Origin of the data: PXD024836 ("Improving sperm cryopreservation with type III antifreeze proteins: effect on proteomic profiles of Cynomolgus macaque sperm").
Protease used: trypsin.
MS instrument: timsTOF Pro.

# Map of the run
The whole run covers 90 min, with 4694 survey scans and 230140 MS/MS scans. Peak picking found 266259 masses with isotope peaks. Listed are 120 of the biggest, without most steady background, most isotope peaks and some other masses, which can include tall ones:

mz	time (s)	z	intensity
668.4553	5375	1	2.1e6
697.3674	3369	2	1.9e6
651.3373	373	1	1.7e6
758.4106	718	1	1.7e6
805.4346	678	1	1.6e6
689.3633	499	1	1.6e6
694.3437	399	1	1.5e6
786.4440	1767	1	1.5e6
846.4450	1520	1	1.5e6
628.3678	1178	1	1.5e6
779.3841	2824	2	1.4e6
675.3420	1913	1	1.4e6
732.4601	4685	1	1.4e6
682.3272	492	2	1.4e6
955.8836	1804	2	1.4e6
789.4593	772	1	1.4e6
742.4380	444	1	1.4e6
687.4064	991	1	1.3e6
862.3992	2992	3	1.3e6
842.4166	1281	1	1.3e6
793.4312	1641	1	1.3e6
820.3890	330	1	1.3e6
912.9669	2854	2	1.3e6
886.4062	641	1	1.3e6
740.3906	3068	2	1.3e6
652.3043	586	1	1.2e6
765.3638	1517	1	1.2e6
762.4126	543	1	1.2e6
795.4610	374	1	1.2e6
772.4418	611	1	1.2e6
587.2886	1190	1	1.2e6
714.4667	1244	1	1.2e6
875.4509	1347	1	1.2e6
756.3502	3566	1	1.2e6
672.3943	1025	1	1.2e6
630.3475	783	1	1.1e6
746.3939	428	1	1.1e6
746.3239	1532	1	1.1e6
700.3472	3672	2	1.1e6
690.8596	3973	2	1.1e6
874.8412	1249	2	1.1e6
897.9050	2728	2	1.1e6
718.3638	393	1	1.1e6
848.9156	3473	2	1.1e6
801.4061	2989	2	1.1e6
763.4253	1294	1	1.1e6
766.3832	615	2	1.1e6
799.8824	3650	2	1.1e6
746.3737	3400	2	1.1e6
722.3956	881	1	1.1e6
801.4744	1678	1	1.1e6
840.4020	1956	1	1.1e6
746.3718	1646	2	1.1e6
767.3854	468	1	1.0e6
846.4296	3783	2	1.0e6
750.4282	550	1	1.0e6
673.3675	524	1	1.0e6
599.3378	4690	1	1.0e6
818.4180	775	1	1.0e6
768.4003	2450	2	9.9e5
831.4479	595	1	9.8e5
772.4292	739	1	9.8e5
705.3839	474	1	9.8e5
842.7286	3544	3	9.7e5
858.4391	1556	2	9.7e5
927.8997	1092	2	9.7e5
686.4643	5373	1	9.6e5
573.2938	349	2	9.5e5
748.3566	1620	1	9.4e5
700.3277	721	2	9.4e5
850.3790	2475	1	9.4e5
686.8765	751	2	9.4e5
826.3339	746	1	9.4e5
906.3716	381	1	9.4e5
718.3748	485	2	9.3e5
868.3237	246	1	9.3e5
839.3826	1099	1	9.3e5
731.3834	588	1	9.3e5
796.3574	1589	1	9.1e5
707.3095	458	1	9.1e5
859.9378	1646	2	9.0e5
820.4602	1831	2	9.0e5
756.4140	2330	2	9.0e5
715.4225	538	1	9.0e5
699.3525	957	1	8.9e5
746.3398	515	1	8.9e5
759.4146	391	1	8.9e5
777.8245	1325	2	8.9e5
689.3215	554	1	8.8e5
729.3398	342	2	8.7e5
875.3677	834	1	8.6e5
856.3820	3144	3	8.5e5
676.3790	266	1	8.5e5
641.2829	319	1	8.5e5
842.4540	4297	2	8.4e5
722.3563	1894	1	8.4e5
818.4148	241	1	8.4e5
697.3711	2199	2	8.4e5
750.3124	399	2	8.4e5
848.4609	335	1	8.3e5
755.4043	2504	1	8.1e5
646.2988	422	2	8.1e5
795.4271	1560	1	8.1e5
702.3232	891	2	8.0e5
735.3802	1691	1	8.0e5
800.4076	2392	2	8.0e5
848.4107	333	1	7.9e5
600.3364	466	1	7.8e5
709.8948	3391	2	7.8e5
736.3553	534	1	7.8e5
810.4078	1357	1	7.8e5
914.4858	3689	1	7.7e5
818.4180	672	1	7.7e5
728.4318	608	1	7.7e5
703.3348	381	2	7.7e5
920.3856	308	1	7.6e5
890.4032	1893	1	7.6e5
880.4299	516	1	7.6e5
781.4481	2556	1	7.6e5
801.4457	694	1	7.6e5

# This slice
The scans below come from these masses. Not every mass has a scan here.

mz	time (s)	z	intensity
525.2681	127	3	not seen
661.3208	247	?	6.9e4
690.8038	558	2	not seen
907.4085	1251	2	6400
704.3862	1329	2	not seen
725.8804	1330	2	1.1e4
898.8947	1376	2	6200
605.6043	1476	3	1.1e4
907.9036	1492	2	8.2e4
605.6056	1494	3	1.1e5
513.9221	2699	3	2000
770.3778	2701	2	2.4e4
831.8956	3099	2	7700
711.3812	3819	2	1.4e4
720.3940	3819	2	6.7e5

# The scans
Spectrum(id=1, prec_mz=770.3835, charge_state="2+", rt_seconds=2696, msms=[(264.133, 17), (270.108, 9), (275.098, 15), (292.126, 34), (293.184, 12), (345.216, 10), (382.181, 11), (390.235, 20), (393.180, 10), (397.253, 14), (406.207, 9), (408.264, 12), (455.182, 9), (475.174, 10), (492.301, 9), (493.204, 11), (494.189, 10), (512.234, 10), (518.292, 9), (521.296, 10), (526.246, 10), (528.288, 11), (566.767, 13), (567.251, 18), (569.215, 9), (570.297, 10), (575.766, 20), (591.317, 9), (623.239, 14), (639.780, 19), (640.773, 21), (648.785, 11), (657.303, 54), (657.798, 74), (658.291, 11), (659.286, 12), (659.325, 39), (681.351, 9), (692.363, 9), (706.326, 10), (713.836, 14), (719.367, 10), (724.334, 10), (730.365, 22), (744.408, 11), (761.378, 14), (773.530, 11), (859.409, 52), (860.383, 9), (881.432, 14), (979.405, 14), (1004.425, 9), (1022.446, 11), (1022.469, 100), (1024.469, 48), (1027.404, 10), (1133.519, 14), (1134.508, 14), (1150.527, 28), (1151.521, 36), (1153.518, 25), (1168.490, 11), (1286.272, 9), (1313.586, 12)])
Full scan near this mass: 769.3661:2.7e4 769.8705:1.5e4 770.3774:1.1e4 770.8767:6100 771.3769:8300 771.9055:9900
Marked peaks: {"397.253": "y3 +HLK", "528.288": "y4 +M", "659.325": "y5 +M", "730.365": "y6 +A", "859.409": "y7 +E", "1022.469": "y8 +Y", "1150.527": "y9 +Q", "575.766": "y9(2+)", "1313.586": "y10 +Y", "657.303": "y10(2+)", "713.836": "y11(2+) +L", "390.235": "b3 +LLY", "518.292": "b4 +Q", "681.351": "b5 +Y", "881.432": "b7 +EA", "566.767": "y9-H2O(2+)", "567.251": "y9-NH3(2+)", "648.785": "y10-NH3(2+)", "761.378": "precursor-H2O(2+)", "264.133": "internal YQ-CO", "292.126": "internal YQ", "657.798": "y10(2+) M+1", "1151.521": "y9 M+1"}
Sequences that fit: {"LLYQYEAMMHLK": 0.99}

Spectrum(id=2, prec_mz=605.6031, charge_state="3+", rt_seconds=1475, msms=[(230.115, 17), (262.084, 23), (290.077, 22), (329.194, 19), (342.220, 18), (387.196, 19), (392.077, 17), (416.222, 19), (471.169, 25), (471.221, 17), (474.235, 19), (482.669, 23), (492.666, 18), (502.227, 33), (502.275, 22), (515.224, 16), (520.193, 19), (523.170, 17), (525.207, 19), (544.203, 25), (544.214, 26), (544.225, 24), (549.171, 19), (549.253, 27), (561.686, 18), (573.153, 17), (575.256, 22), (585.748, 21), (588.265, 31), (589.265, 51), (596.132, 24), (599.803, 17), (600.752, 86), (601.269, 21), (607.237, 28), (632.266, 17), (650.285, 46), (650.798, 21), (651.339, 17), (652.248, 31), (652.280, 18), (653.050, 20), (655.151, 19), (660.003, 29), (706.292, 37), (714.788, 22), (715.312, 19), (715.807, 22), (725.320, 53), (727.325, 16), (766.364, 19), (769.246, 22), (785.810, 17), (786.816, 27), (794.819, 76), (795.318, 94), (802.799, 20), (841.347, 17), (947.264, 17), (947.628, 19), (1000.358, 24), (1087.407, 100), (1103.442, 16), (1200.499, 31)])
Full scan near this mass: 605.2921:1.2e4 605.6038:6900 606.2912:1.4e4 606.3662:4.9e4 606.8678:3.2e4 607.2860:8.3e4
Marked peaks: {"416.222": "y4", "588.265": "y6 +N(deam)G", "725.320": "y7 +H", "1087.407": "y10 +SC(cam)D", "544.214": "y10(2+)", "1200.499": "y11 +L", "600.752": "y11(2+)", "650.285": "y12(2+) +V", "794.819": "y14(2+) +C(cam)E", "387.196": "b3 +ILC(cam)", "706.292": "y13-NH3(2+)", "785.810": "y14-H2O(2+)", "502.227": "internal LC(cam)EV", "795.318": "y14(2+) M+1"}
Sequences that fit: {"ILC(cam)EVLSC(cam)DHN(deam)GGSPR": 0.40}

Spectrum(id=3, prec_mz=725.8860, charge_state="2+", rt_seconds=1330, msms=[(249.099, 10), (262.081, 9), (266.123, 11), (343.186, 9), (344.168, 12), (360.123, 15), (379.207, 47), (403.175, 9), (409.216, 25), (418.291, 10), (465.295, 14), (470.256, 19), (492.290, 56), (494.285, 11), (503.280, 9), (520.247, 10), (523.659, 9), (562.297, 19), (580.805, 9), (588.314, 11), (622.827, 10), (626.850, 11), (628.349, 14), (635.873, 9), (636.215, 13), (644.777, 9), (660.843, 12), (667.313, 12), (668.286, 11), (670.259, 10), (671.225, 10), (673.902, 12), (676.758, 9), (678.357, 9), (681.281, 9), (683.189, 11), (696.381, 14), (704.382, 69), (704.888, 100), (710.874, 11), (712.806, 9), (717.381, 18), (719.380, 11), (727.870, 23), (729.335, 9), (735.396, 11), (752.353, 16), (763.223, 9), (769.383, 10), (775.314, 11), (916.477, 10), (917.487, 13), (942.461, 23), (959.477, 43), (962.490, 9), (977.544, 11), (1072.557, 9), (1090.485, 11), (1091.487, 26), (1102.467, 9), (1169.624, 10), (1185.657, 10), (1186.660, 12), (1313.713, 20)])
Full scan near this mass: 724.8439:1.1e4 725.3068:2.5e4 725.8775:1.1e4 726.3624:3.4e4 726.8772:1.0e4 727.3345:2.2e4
Marked peaks: {"562.297": "y4", "959.477": "y7 +PK(carb)E", "1072.557": "y8 +L", "1185.657": "y9 +I", "1313.713": "y10 +Q", "266.123": "b2 +HQ", "379.207": "b3 +I", "492.290": "b4 +L", "942.461": "y7-NH3", "249.099": "b2-NH3", "717.381": "precursor-NH3(2+)", "1186.660": "y9 M+1"}
Sequences that fit: {"HQILPK(carb)EQWTK": 0.75, "HQILPKEQWTK(carb)": 0.10}

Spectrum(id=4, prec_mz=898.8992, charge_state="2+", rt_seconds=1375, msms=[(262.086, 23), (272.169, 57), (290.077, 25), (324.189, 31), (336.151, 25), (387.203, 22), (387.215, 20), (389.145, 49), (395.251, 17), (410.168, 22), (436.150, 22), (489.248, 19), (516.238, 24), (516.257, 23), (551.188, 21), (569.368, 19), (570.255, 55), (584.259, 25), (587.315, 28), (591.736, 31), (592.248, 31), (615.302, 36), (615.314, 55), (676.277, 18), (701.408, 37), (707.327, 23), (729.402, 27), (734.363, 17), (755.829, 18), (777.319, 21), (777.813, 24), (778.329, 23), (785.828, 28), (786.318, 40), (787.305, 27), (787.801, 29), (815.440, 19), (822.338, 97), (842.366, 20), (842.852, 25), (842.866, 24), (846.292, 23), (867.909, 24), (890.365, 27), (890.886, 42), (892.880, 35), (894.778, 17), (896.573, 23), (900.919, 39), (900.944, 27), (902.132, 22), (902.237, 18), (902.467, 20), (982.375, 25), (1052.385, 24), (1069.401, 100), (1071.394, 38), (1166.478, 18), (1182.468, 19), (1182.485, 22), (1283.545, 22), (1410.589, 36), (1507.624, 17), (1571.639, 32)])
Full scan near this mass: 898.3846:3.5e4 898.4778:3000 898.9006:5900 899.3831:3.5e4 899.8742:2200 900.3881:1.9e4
Marked peaks: {"272.169": "y2 +PR", "570.255": "y6", "707.327": "y7 +H", "822.338": "y8 +D", "982.375": "y9 +C(cam)", "1069.401": "y10 +S", "1182.485": "y11 +L", "591.736": "y11(2+)", "1410.589": "y13 +EV", "785.828": "y14(2+) +C(cam)", "842.366": "y15(2+) +L", "387.203": "b3 +ILC(cam)", "516.257": "b4 +E", "615.314": "b5 +V", "815.440": "b7 +LS", "1052.385": "y10-NH3", "777.319": "y14-NH3(2+)", "1507.624": "b14-H2O", "587.315": "a5", "389.145": "internal C(cam)EV", "842.866": "y15(2+) M+1"}
Sequences that fit: {"ILC(cam)EVLSC(cam)DHN(-nh3)GGSPR": 0.70}

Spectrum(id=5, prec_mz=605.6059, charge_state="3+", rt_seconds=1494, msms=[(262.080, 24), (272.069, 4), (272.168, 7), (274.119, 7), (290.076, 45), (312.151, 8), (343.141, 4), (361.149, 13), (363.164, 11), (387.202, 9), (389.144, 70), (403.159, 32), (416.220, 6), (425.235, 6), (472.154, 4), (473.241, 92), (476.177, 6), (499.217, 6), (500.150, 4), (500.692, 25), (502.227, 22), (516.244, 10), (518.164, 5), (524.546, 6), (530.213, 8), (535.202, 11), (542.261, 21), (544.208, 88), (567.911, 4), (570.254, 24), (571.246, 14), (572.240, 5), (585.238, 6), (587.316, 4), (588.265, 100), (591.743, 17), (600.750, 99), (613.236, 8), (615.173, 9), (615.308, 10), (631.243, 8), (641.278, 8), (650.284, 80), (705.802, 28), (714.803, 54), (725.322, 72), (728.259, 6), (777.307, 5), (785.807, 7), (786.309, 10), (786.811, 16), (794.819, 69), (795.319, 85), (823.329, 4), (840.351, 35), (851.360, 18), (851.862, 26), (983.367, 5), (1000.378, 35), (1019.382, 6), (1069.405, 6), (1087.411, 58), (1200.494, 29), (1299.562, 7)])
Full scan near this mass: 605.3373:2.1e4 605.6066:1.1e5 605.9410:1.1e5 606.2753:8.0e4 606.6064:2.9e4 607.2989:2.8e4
Marked peaks: {"272.168": "y2 +PR", "416.220": "y4 +GS", "473.241": "y5 +G", "588.265": "y6 +N(deam)", "725.322": "y7 +H", "363.164": "y7(2+)", "840.351": "y8 +D", "1000.378": "y9 +C(cam)", "500.692": "y9(2+)", "1087.411": "y10 +S", "544.208": "y10(2+)", "1200.494": "y11 +L", "600.750": "y11(2+)", "1299.562": "y12 +V", "650.284": "y12(2+)", "714.803": "y13(2+) +E", "794.819": "y14(2+) +C(cam)", "530.213": "y14(3+)", "851.360": "y15(2+) +L", "567.911": "y15(3+)", "387.202": "b3 +ILC(cam)", "516.244": "b4 +E", "615.308": "b5 +V", "570.254": "y6-H2O", "571.246": "y6-NH3", "823.329": "y8-NH3", "1069.405": "y10-H2O", "535.202": "y10-H2O(2+)", "591.743": "y11-H2O(2+)", "641.278": "y12-H2O(2+)", "705.802": "y13-H2O(2+)", "785.807": "y14-H2O(2+)", "786.309": "y14-NH3(2+)", "587.316": "a5", "262.080": "internal C(cam)E-CO", "272.069": "internal C(cam)E-H2O", "274.119": "internal LC(cam)", "290.076": "internal C(cam)E", "343.141": "internal LSC(cam)-H2O", "361.149": "internal LSC(cam)", "389.144": "internal C(cam)EV", "403.159": "internal LC(cam)E", "476.177": "internal LSC(cam)D", "500.150": "internal SC(cam)DH", "502.227": "internal LC(cam)EV", "786.811": "y14-NH3(2+) M+1", "795.319": "y14(2+) M+1", "851.862": "y15(2+) M+1"}
Sequences that fit: {"ILC(cam)EVLSC(cam)DHN(deam)GGSPR": 0.99}

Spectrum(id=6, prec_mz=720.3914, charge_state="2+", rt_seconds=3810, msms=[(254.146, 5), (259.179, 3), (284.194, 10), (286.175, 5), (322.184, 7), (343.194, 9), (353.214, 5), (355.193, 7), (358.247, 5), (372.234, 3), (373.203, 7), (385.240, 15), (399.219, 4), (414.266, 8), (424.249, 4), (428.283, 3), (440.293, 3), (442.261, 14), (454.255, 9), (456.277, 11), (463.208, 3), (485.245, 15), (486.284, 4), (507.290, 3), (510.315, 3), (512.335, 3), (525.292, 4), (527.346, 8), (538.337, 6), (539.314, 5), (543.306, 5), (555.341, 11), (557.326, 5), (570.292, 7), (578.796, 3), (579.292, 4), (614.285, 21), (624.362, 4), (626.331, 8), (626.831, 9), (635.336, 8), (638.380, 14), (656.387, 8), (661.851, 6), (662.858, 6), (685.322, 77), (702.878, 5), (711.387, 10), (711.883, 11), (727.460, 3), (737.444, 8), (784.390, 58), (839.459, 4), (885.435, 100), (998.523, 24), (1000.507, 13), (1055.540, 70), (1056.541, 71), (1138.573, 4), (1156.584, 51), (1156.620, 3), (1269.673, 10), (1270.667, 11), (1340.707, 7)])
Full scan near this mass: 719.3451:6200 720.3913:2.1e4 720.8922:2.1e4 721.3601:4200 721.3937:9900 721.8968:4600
Marked peaks: {"322.184": "y2 +FR", "485.245": "y3 +Y", "614.285": "y4 +E", "685.322": "y5 +A", "784.390": "y6 +V", "885.435": "y7 +T", "998.523": "y8 +L", "1055.540": "y9 +G", "1156.584": "y10 +T", "578.796": "y10(2+)", "1269.673": "y11 +L", "635.336": "y11(2+)", "1340.707": "y12 +A", "284.194": "b3 +VAL", "385.240": "b4 +T", "442.261": "b5 +G", "555.341": "b6 +L", "656.387": "b7 +T", "1138.573": "y10-H2O", "626.331": "y11-H2O(2+)", "626.831": "y11-NH3(2+)", "661.851": "y12-H2O(2+)", "424.249": "b5-H2O", "638.380": "b7-H2O", "737.444": "b8-H2O", "414.266": "a5", "527.346": "a6", "711.387": "precursor-H2O(2+)", "711.883": "precursor-NH3(2+)", "343.194": "internal ALTG", "373.203": "internal TGLT", "1056.541": "y9 M+1", "1270.667": "y11 M+1"}
Sequences that fit: {"VALTGLTVAEYFR": 0.99}

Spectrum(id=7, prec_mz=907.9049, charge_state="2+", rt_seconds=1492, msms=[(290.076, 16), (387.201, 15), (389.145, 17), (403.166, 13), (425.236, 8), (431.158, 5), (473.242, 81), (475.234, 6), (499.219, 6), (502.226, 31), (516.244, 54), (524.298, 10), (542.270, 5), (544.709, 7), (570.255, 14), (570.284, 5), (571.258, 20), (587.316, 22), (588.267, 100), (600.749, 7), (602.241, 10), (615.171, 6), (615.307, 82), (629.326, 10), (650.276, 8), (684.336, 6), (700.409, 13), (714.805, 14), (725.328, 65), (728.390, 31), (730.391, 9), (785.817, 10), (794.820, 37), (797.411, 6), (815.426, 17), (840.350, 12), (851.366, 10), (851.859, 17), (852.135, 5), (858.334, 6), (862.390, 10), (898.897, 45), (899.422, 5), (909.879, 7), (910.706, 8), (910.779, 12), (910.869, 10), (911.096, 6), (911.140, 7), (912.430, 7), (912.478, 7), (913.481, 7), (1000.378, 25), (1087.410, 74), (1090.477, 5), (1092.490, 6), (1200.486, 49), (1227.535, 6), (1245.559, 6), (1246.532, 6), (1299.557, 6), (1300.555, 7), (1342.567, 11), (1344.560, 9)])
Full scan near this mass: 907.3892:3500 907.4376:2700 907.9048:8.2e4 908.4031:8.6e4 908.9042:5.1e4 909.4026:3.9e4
Same neutral mass as scan 5, in a different charge state and at about the same time. The peaks in common include that scan's y10, y11, y11(2+), y12, y12(2+), y13(2+), y14(2+) and y15(2+).
Marked peaks: {"473.242": "y5", "588.267": "y6 +N(deam)", "725.328": "y7 +H", "840.350": "y8 +D", "1000.378": "y9 +C(cam)", "1087.410": "y10 +S", "1200.486": "y11 +L", "600.749": "y11(2+)", "1299.557": "y12 +V", "650.276": "y12(2+)", "714.805": "y13(2+) +E", "794.820": "y14(2+) +C(cam)", "851.366": "y15(2+) +L", "387.201": "b3 +ILC(cam)", "516.244": "b4 +E", "615.307": "b5 +V", "728.390": "b6 +L", "815.426": "b7 +S", "1090.477": "b9 +C(cam)D", "1227.535": "b10 +H", "1342.567": "b11 +N(deam)", "570.255": "y6-H2O", "785.817": "y14-H2O(2+)", "797.411": "b7-H2O", "587.316": "a5", "898.897": "precursor-H2O(2+)", "290.076": "internal C(cam)E", "389.145": "internal C(cam)EV", "502.226": "internal LC(cam)EV", "1300.555": "y12 M+1"}
Sequences that fit: {"ILC(cam)EVLSC(cam)DHN(deam)GGSPR": 0.99}

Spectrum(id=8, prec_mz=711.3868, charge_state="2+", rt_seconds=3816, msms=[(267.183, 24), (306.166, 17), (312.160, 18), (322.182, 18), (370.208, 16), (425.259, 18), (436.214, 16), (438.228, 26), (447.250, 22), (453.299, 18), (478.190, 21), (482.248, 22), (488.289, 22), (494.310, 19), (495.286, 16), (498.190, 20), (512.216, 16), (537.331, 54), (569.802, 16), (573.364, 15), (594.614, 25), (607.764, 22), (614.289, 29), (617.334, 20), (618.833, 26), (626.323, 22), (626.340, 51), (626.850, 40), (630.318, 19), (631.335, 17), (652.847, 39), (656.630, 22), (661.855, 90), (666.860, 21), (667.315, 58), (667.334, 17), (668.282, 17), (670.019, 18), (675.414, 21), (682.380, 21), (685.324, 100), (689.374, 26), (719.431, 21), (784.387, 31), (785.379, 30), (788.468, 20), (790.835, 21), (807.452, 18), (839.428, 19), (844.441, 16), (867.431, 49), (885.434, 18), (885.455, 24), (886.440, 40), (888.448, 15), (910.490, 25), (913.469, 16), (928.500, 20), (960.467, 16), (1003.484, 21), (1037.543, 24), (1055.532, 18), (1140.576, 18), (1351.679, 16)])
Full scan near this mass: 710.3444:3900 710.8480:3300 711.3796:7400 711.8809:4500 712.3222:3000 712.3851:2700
Marked peaks: -
Sequences that fit: no peptide assigned

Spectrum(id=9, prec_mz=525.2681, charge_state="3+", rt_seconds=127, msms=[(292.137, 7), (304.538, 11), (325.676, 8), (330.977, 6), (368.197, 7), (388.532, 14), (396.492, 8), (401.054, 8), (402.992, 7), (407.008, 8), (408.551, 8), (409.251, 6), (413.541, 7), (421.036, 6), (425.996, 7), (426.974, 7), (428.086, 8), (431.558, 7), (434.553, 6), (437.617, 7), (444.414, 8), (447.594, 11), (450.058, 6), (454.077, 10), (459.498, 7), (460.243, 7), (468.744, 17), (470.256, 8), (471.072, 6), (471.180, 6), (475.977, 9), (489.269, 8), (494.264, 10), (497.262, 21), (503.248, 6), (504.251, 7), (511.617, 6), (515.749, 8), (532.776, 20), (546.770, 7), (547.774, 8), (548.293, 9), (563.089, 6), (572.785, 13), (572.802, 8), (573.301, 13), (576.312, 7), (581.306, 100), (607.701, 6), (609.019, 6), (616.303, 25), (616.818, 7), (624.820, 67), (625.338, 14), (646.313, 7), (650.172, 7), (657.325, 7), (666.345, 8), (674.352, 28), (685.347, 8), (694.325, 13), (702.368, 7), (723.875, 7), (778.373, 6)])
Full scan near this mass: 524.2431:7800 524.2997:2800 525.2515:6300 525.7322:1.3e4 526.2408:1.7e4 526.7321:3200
Marked peaks: {"468.744": "y7(2+)", "497.262": "y8(2+) +G", "532.776": "y9(2+) +A", "581.306": "y10(2+) +P", "624.820": "y11(2+) +S", "674.352": "y12(2+) +V", "548.293": "y4-NH3", "685.347": "y5-NH3", "460.243": "y7-NH3(2+)", "572.802": "y10-NH3(2+)", "616.303": "y11-NH3(2+)", "292.137": "internal GPH"}
Sequences that fit: {"EPVSPAGPHHHRPR": 0.90}

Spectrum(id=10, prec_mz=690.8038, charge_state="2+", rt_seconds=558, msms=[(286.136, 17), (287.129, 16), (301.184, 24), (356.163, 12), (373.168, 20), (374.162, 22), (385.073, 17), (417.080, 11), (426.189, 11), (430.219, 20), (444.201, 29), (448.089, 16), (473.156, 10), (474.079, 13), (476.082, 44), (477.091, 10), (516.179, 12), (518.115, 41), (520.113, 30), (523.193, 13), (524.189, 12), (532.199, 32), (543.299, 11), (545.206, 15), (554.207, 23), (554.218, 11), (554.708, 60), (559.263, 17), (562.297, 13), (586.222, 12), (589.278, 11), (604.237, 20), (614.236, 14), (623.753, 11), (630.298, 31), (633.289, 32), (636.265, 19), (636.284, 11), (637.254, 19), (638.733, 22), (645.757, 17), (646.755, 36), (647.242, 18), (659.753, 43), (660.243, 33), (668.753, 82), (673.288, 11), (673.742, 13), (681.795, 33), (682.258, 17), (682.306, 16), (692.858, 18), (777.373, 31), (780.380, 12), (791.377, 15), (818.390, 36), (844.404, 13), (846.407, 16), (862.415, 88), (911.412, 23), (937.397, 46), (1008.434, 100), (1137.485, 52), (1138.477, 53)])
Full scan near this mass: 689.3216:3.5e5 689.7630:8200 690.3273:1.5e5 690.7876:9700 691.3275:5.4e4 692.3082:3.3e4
Marked peaks: {"301.184": "y3 +GPK", "430.219": "y4 +E", "559.263": "y5 +E", "630.298": "y6 +A", "777.373": "y7 +F", "937.397": "y8 +C(cam)", "1008.434": "y9 +A", "1137.485": "y10 +E", "633.289": "y11(2+) +K", "373.168": "b3 +DKE", "444.201": "b4 +A", "604.237": "b5 +C(cam)", "426.189": "b4-H2O", "586.222": "b5-H2O", "532.199": "b9-NH3(2+)", "681.795": "precursor-H2O(2+)", "682.306": "precursor-NH3(2+)"}
Sequences that fit: {"DKEAC(cam)FAEEGPK": 0.99}

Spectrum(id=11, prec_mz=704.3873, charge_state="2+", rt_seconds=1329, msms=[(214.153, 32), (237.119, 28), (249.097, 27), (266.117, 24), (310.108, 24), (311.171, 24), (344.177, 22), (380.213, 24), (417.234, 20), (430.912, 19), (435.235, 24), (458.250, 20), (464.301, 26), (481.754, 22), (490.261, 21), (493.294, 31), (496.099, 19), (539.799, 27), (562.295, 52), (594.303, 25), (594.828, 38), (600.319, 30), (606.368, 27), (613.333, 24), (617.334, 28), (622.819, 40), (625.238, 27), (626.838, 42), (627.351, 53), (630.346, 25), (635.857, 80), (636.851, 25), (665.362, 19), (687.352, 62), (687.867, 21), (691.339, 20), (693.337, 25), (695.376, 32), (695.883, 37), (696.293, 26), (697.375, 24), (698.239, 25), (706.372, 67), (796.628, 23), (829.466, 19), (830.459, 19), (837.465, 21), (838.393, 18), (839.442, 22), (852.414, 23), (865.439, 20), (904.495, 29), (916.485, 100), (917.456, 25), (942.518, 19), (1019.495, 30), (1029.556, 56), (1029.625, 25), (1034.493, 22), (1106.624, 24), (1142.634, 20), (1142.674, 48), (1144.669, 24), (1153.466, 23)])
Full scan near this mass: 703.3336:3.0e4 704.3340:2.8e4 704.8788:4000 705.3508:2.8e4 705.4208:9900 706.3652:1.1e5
Marked peaks: {"562.295": "y4", "691.339": "y5 +E", "916.485": "y7 +PK", "1029.556": "y8 +L", "1142.634": "y9 +I", "635.857": "y10(2+) +Q", "627.351": "y10-NH3(2+)", "249.097": "b2-NH3", "829.466": "b7-NH3", "622.819": "b10-NH3(2+)", "695.376": "precursor-H2O(2+)", "695.883": "precursor-NH3(2+)"}
Sequences that fit: {"HQILPKEQWTK": 0.99}

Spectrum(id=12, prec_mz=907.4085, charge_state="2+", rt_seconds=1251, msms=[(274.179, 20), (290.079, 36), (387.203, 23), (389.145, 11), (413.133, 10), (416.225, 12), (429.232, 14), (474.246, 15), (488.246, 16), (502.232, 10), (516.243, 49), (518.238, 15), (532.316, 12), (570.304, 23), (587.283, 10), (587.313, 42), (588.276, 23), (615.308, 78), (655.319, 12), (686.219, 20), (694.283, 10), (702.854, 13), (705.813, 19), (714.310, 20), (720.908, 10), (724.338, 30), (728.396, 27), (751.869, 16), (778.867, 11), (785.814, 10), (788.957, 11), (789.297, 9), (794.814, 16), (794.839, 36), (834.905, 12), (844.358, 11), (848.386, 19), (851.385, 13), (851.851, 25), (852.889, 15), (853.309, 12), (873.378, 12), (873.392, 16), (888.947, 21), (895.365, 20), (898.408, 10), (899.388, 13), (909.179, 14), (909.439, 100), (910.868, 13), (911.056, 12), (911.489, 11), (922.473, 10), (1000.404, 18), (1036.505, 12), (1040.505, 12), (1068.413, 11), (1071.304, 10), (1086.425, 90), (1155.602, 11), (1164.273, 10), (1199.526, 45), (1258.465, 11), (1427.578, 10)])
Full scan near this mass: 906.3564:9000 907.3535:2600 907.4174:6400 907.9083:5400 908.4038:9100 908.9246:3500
Against scan 7, this peptide measures about 0.99 Da lighter. Shared peaks include scan 7's b3, b4, b5 and b6. Moved by the same mass, divided by the ion's charge: that scan's y6 to 587.283, y7 to 724.338, y10 to 1086.425, y13(2+) to 714.310.
Marked peaks: {"416.225": "y4", "587.283": "y6 +NG", "724.338": "y7 +H", "1086.425": "y10 +SC(cam)D", "1199.526": "y11 +L", "714.310": "y13(2+) +EV", "387.203": "b3 +ILC(cam)", "516.243": "b4 +E", "615.308": "b5 +V", "728.396": "b6 +L", "1068.413": "y10-H2O", "705.813": "y13-NH3(2+)", "785.814": "y14-NH3(2+)", "488.246": "a4", "587.313": "a5", "898.408": "precursor-H2O(2+)", "389.145": "internal C(cam)EV", "429.232": "internal EVLS"}
Sequences that fit: {"ILC(cam)EVLSC(cam)DHNGGSPR": 0.90}

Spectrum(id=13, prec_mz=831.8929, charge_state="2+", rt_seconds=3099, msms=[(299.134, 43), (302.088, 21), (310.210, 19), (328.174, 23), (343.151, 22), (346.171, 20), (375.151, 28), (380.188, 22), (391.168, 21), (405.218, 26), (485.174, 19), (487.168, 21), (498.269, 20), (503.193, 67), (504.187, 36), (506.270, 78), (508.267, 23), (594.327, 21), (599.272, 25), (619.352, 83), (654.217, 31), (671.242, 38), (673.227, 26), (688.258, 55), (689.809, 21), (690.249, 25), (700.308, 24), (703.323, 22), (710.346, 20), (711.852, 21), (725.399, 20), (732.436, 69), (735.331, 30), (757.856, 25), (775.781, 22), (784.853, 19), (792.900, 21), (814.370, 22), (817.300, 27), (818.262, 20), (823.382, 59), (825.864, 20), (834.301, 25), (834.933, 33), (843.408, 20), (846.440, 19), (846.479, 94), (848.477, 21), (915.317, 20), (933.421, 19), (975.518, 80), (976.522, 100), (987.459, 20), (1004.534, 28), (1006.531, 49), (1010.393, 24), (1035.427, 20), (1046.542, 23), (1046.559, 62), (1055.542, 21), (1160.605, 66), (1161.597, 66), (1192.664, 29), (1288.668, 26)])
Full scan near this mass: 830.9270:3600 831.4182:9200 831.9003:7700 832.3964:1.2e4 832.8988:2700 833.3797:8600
Marked peaks: {"405.218": "y3 +VMR", "506.270": "y4 +T", "619.352": "y5 +L", "732.436": "y6 +I", "846.479": "y7 +N", "975.518": "y8 +E", "1046.559": "y9 +A", "1160.605": "y10 +N", "1288.668": "y11 +Q", "710.346": "y12(2+) +M", "503.193": "b5", "688.258": "b7 +NA", "817.300": "b8 +E", "485.174": "b5-H2O", "671.242": "b7-NH3", "823.382": "precursor-NH3(2+)"}
Sequences that fit: {"AGDMQNAENILTVMR": 0.99}

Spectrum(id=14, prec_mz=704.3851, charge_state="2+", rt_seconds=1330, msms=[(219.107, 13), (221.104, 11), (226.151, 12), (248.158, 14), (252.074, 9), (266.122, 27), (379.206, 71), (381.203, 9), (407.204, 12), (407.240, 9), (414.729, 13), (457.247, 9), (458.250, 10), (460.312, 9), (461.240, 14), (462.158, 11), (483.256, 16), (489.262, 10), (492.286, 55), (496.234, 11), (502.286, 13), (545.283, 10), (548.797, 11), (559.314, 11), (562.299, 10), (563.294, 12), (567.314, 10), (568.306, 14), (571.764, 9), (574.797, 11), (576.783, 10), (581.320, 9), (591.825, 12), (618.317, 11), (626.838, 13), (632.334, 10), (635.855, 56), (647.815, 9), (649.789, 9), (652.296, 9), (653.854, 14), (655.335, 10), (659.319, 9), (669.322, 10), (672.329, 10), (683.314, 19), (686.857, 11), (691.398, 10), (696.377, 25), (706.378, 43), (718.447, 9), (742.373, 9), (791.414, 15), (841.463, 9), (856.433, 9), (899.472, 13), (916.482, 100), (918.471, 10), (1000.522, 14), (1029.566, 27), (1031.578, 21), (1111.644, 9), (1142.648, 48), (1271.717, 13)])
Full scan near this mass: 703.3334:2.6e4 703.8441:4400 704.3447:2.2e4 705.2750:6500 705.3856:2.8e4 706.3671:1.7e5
Same precursor as scan 11 and at about the same time. Shared peaks include that scan's y4, y7, y8, y9 and y10(2+).
Marked peaks: {"248.158": "y2 +TK", "562.299": "y4 +QW", "916.482": "y7 +PKE", "1029.566": "y8 +L", "1142.648": "y9 +I", "635.855": "y10(2+) +Q", "266.122": "b2 +HQ", "379.206": "b3 +I", "492.286": "b4 +L"}
Sequences that fit: {"HQILPKEQWTK": 0.99}

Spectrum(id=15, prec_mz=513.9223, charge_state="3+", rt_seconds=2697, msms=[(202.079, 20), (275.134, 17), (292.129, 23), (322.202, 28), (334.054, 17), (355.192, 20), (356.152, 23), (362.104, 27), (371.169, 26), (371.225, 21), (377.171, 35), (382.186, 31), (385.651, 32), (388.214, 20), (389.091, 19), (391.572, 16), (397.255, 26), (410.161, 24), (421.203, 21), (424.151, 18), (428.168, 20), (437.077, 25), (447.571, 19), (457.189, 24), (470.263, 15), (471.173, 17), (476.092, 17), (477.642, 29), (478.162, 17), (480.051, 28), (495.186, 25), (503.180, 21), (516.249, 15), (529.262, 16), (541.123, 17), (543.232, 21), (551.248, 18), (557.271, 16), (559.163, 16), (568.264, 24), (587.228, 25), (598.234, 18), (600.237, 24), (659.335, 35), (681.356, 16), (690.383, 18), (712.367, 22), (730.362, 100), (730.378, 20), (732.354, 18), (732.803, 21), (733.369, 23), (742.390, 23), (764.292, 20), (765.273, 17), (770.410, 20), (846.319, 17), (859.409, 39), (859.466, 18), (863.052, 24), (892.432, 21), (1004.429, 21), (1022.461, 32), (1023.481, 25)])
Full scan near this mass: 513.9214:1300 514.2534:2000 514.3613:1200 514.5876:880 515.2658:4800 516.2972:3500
Same neutral mass as scan 1, in a different charge state and at about the same time. Recurring here: scan 1's b5, y3, y5, y6, y7 and y8.
Marked peaks: {"397.255": "y3 +HLK", "659.335": "y5 +MM", "730.378": "y6 +A", "859.409": "y7 +E", "1022.461": "y8 +Y", "681.356": "b5", "421.203": "y7-H2O(2+)"}
Sequences that fit: {"LLYQYEAMMHLK": 0.90}

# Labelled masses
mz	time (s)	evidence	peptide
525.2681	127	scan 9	EPVSPAGPHHHRPR
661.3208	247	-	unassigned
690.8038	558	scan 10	DKEAC(cam)FAEEGPK
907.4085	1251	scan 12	ILC(cam)EVLSC(cam)DHNGGSPR
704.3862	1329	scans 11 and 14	HQILPKEQWTK
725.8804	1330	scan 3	HQILPK(carb)EQWTK (site uncertain)
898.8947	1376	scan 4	ILC(cam)EVLSC(cam)DHN(-nh3)GGSPR (uncertain)
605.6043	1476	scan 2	ILC(cam)EVLSC(cam)DHN(deam)GGSPR (only a guess)
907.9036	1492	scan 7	ILC(cam)EVLSC(cam)DHN(deam)GGSPR
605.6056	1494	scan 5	ILC(cam)EVLSC(cam)DHN(deam)GGSPR
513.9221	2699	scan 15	LLYQYEAMMHLK
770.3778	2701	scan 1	LLYQYEAMMHLK
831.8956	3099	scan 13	AGDMQNAENILTVMR
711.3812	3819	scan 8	unassigned
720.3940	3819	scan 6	VALTGLTVAEYFR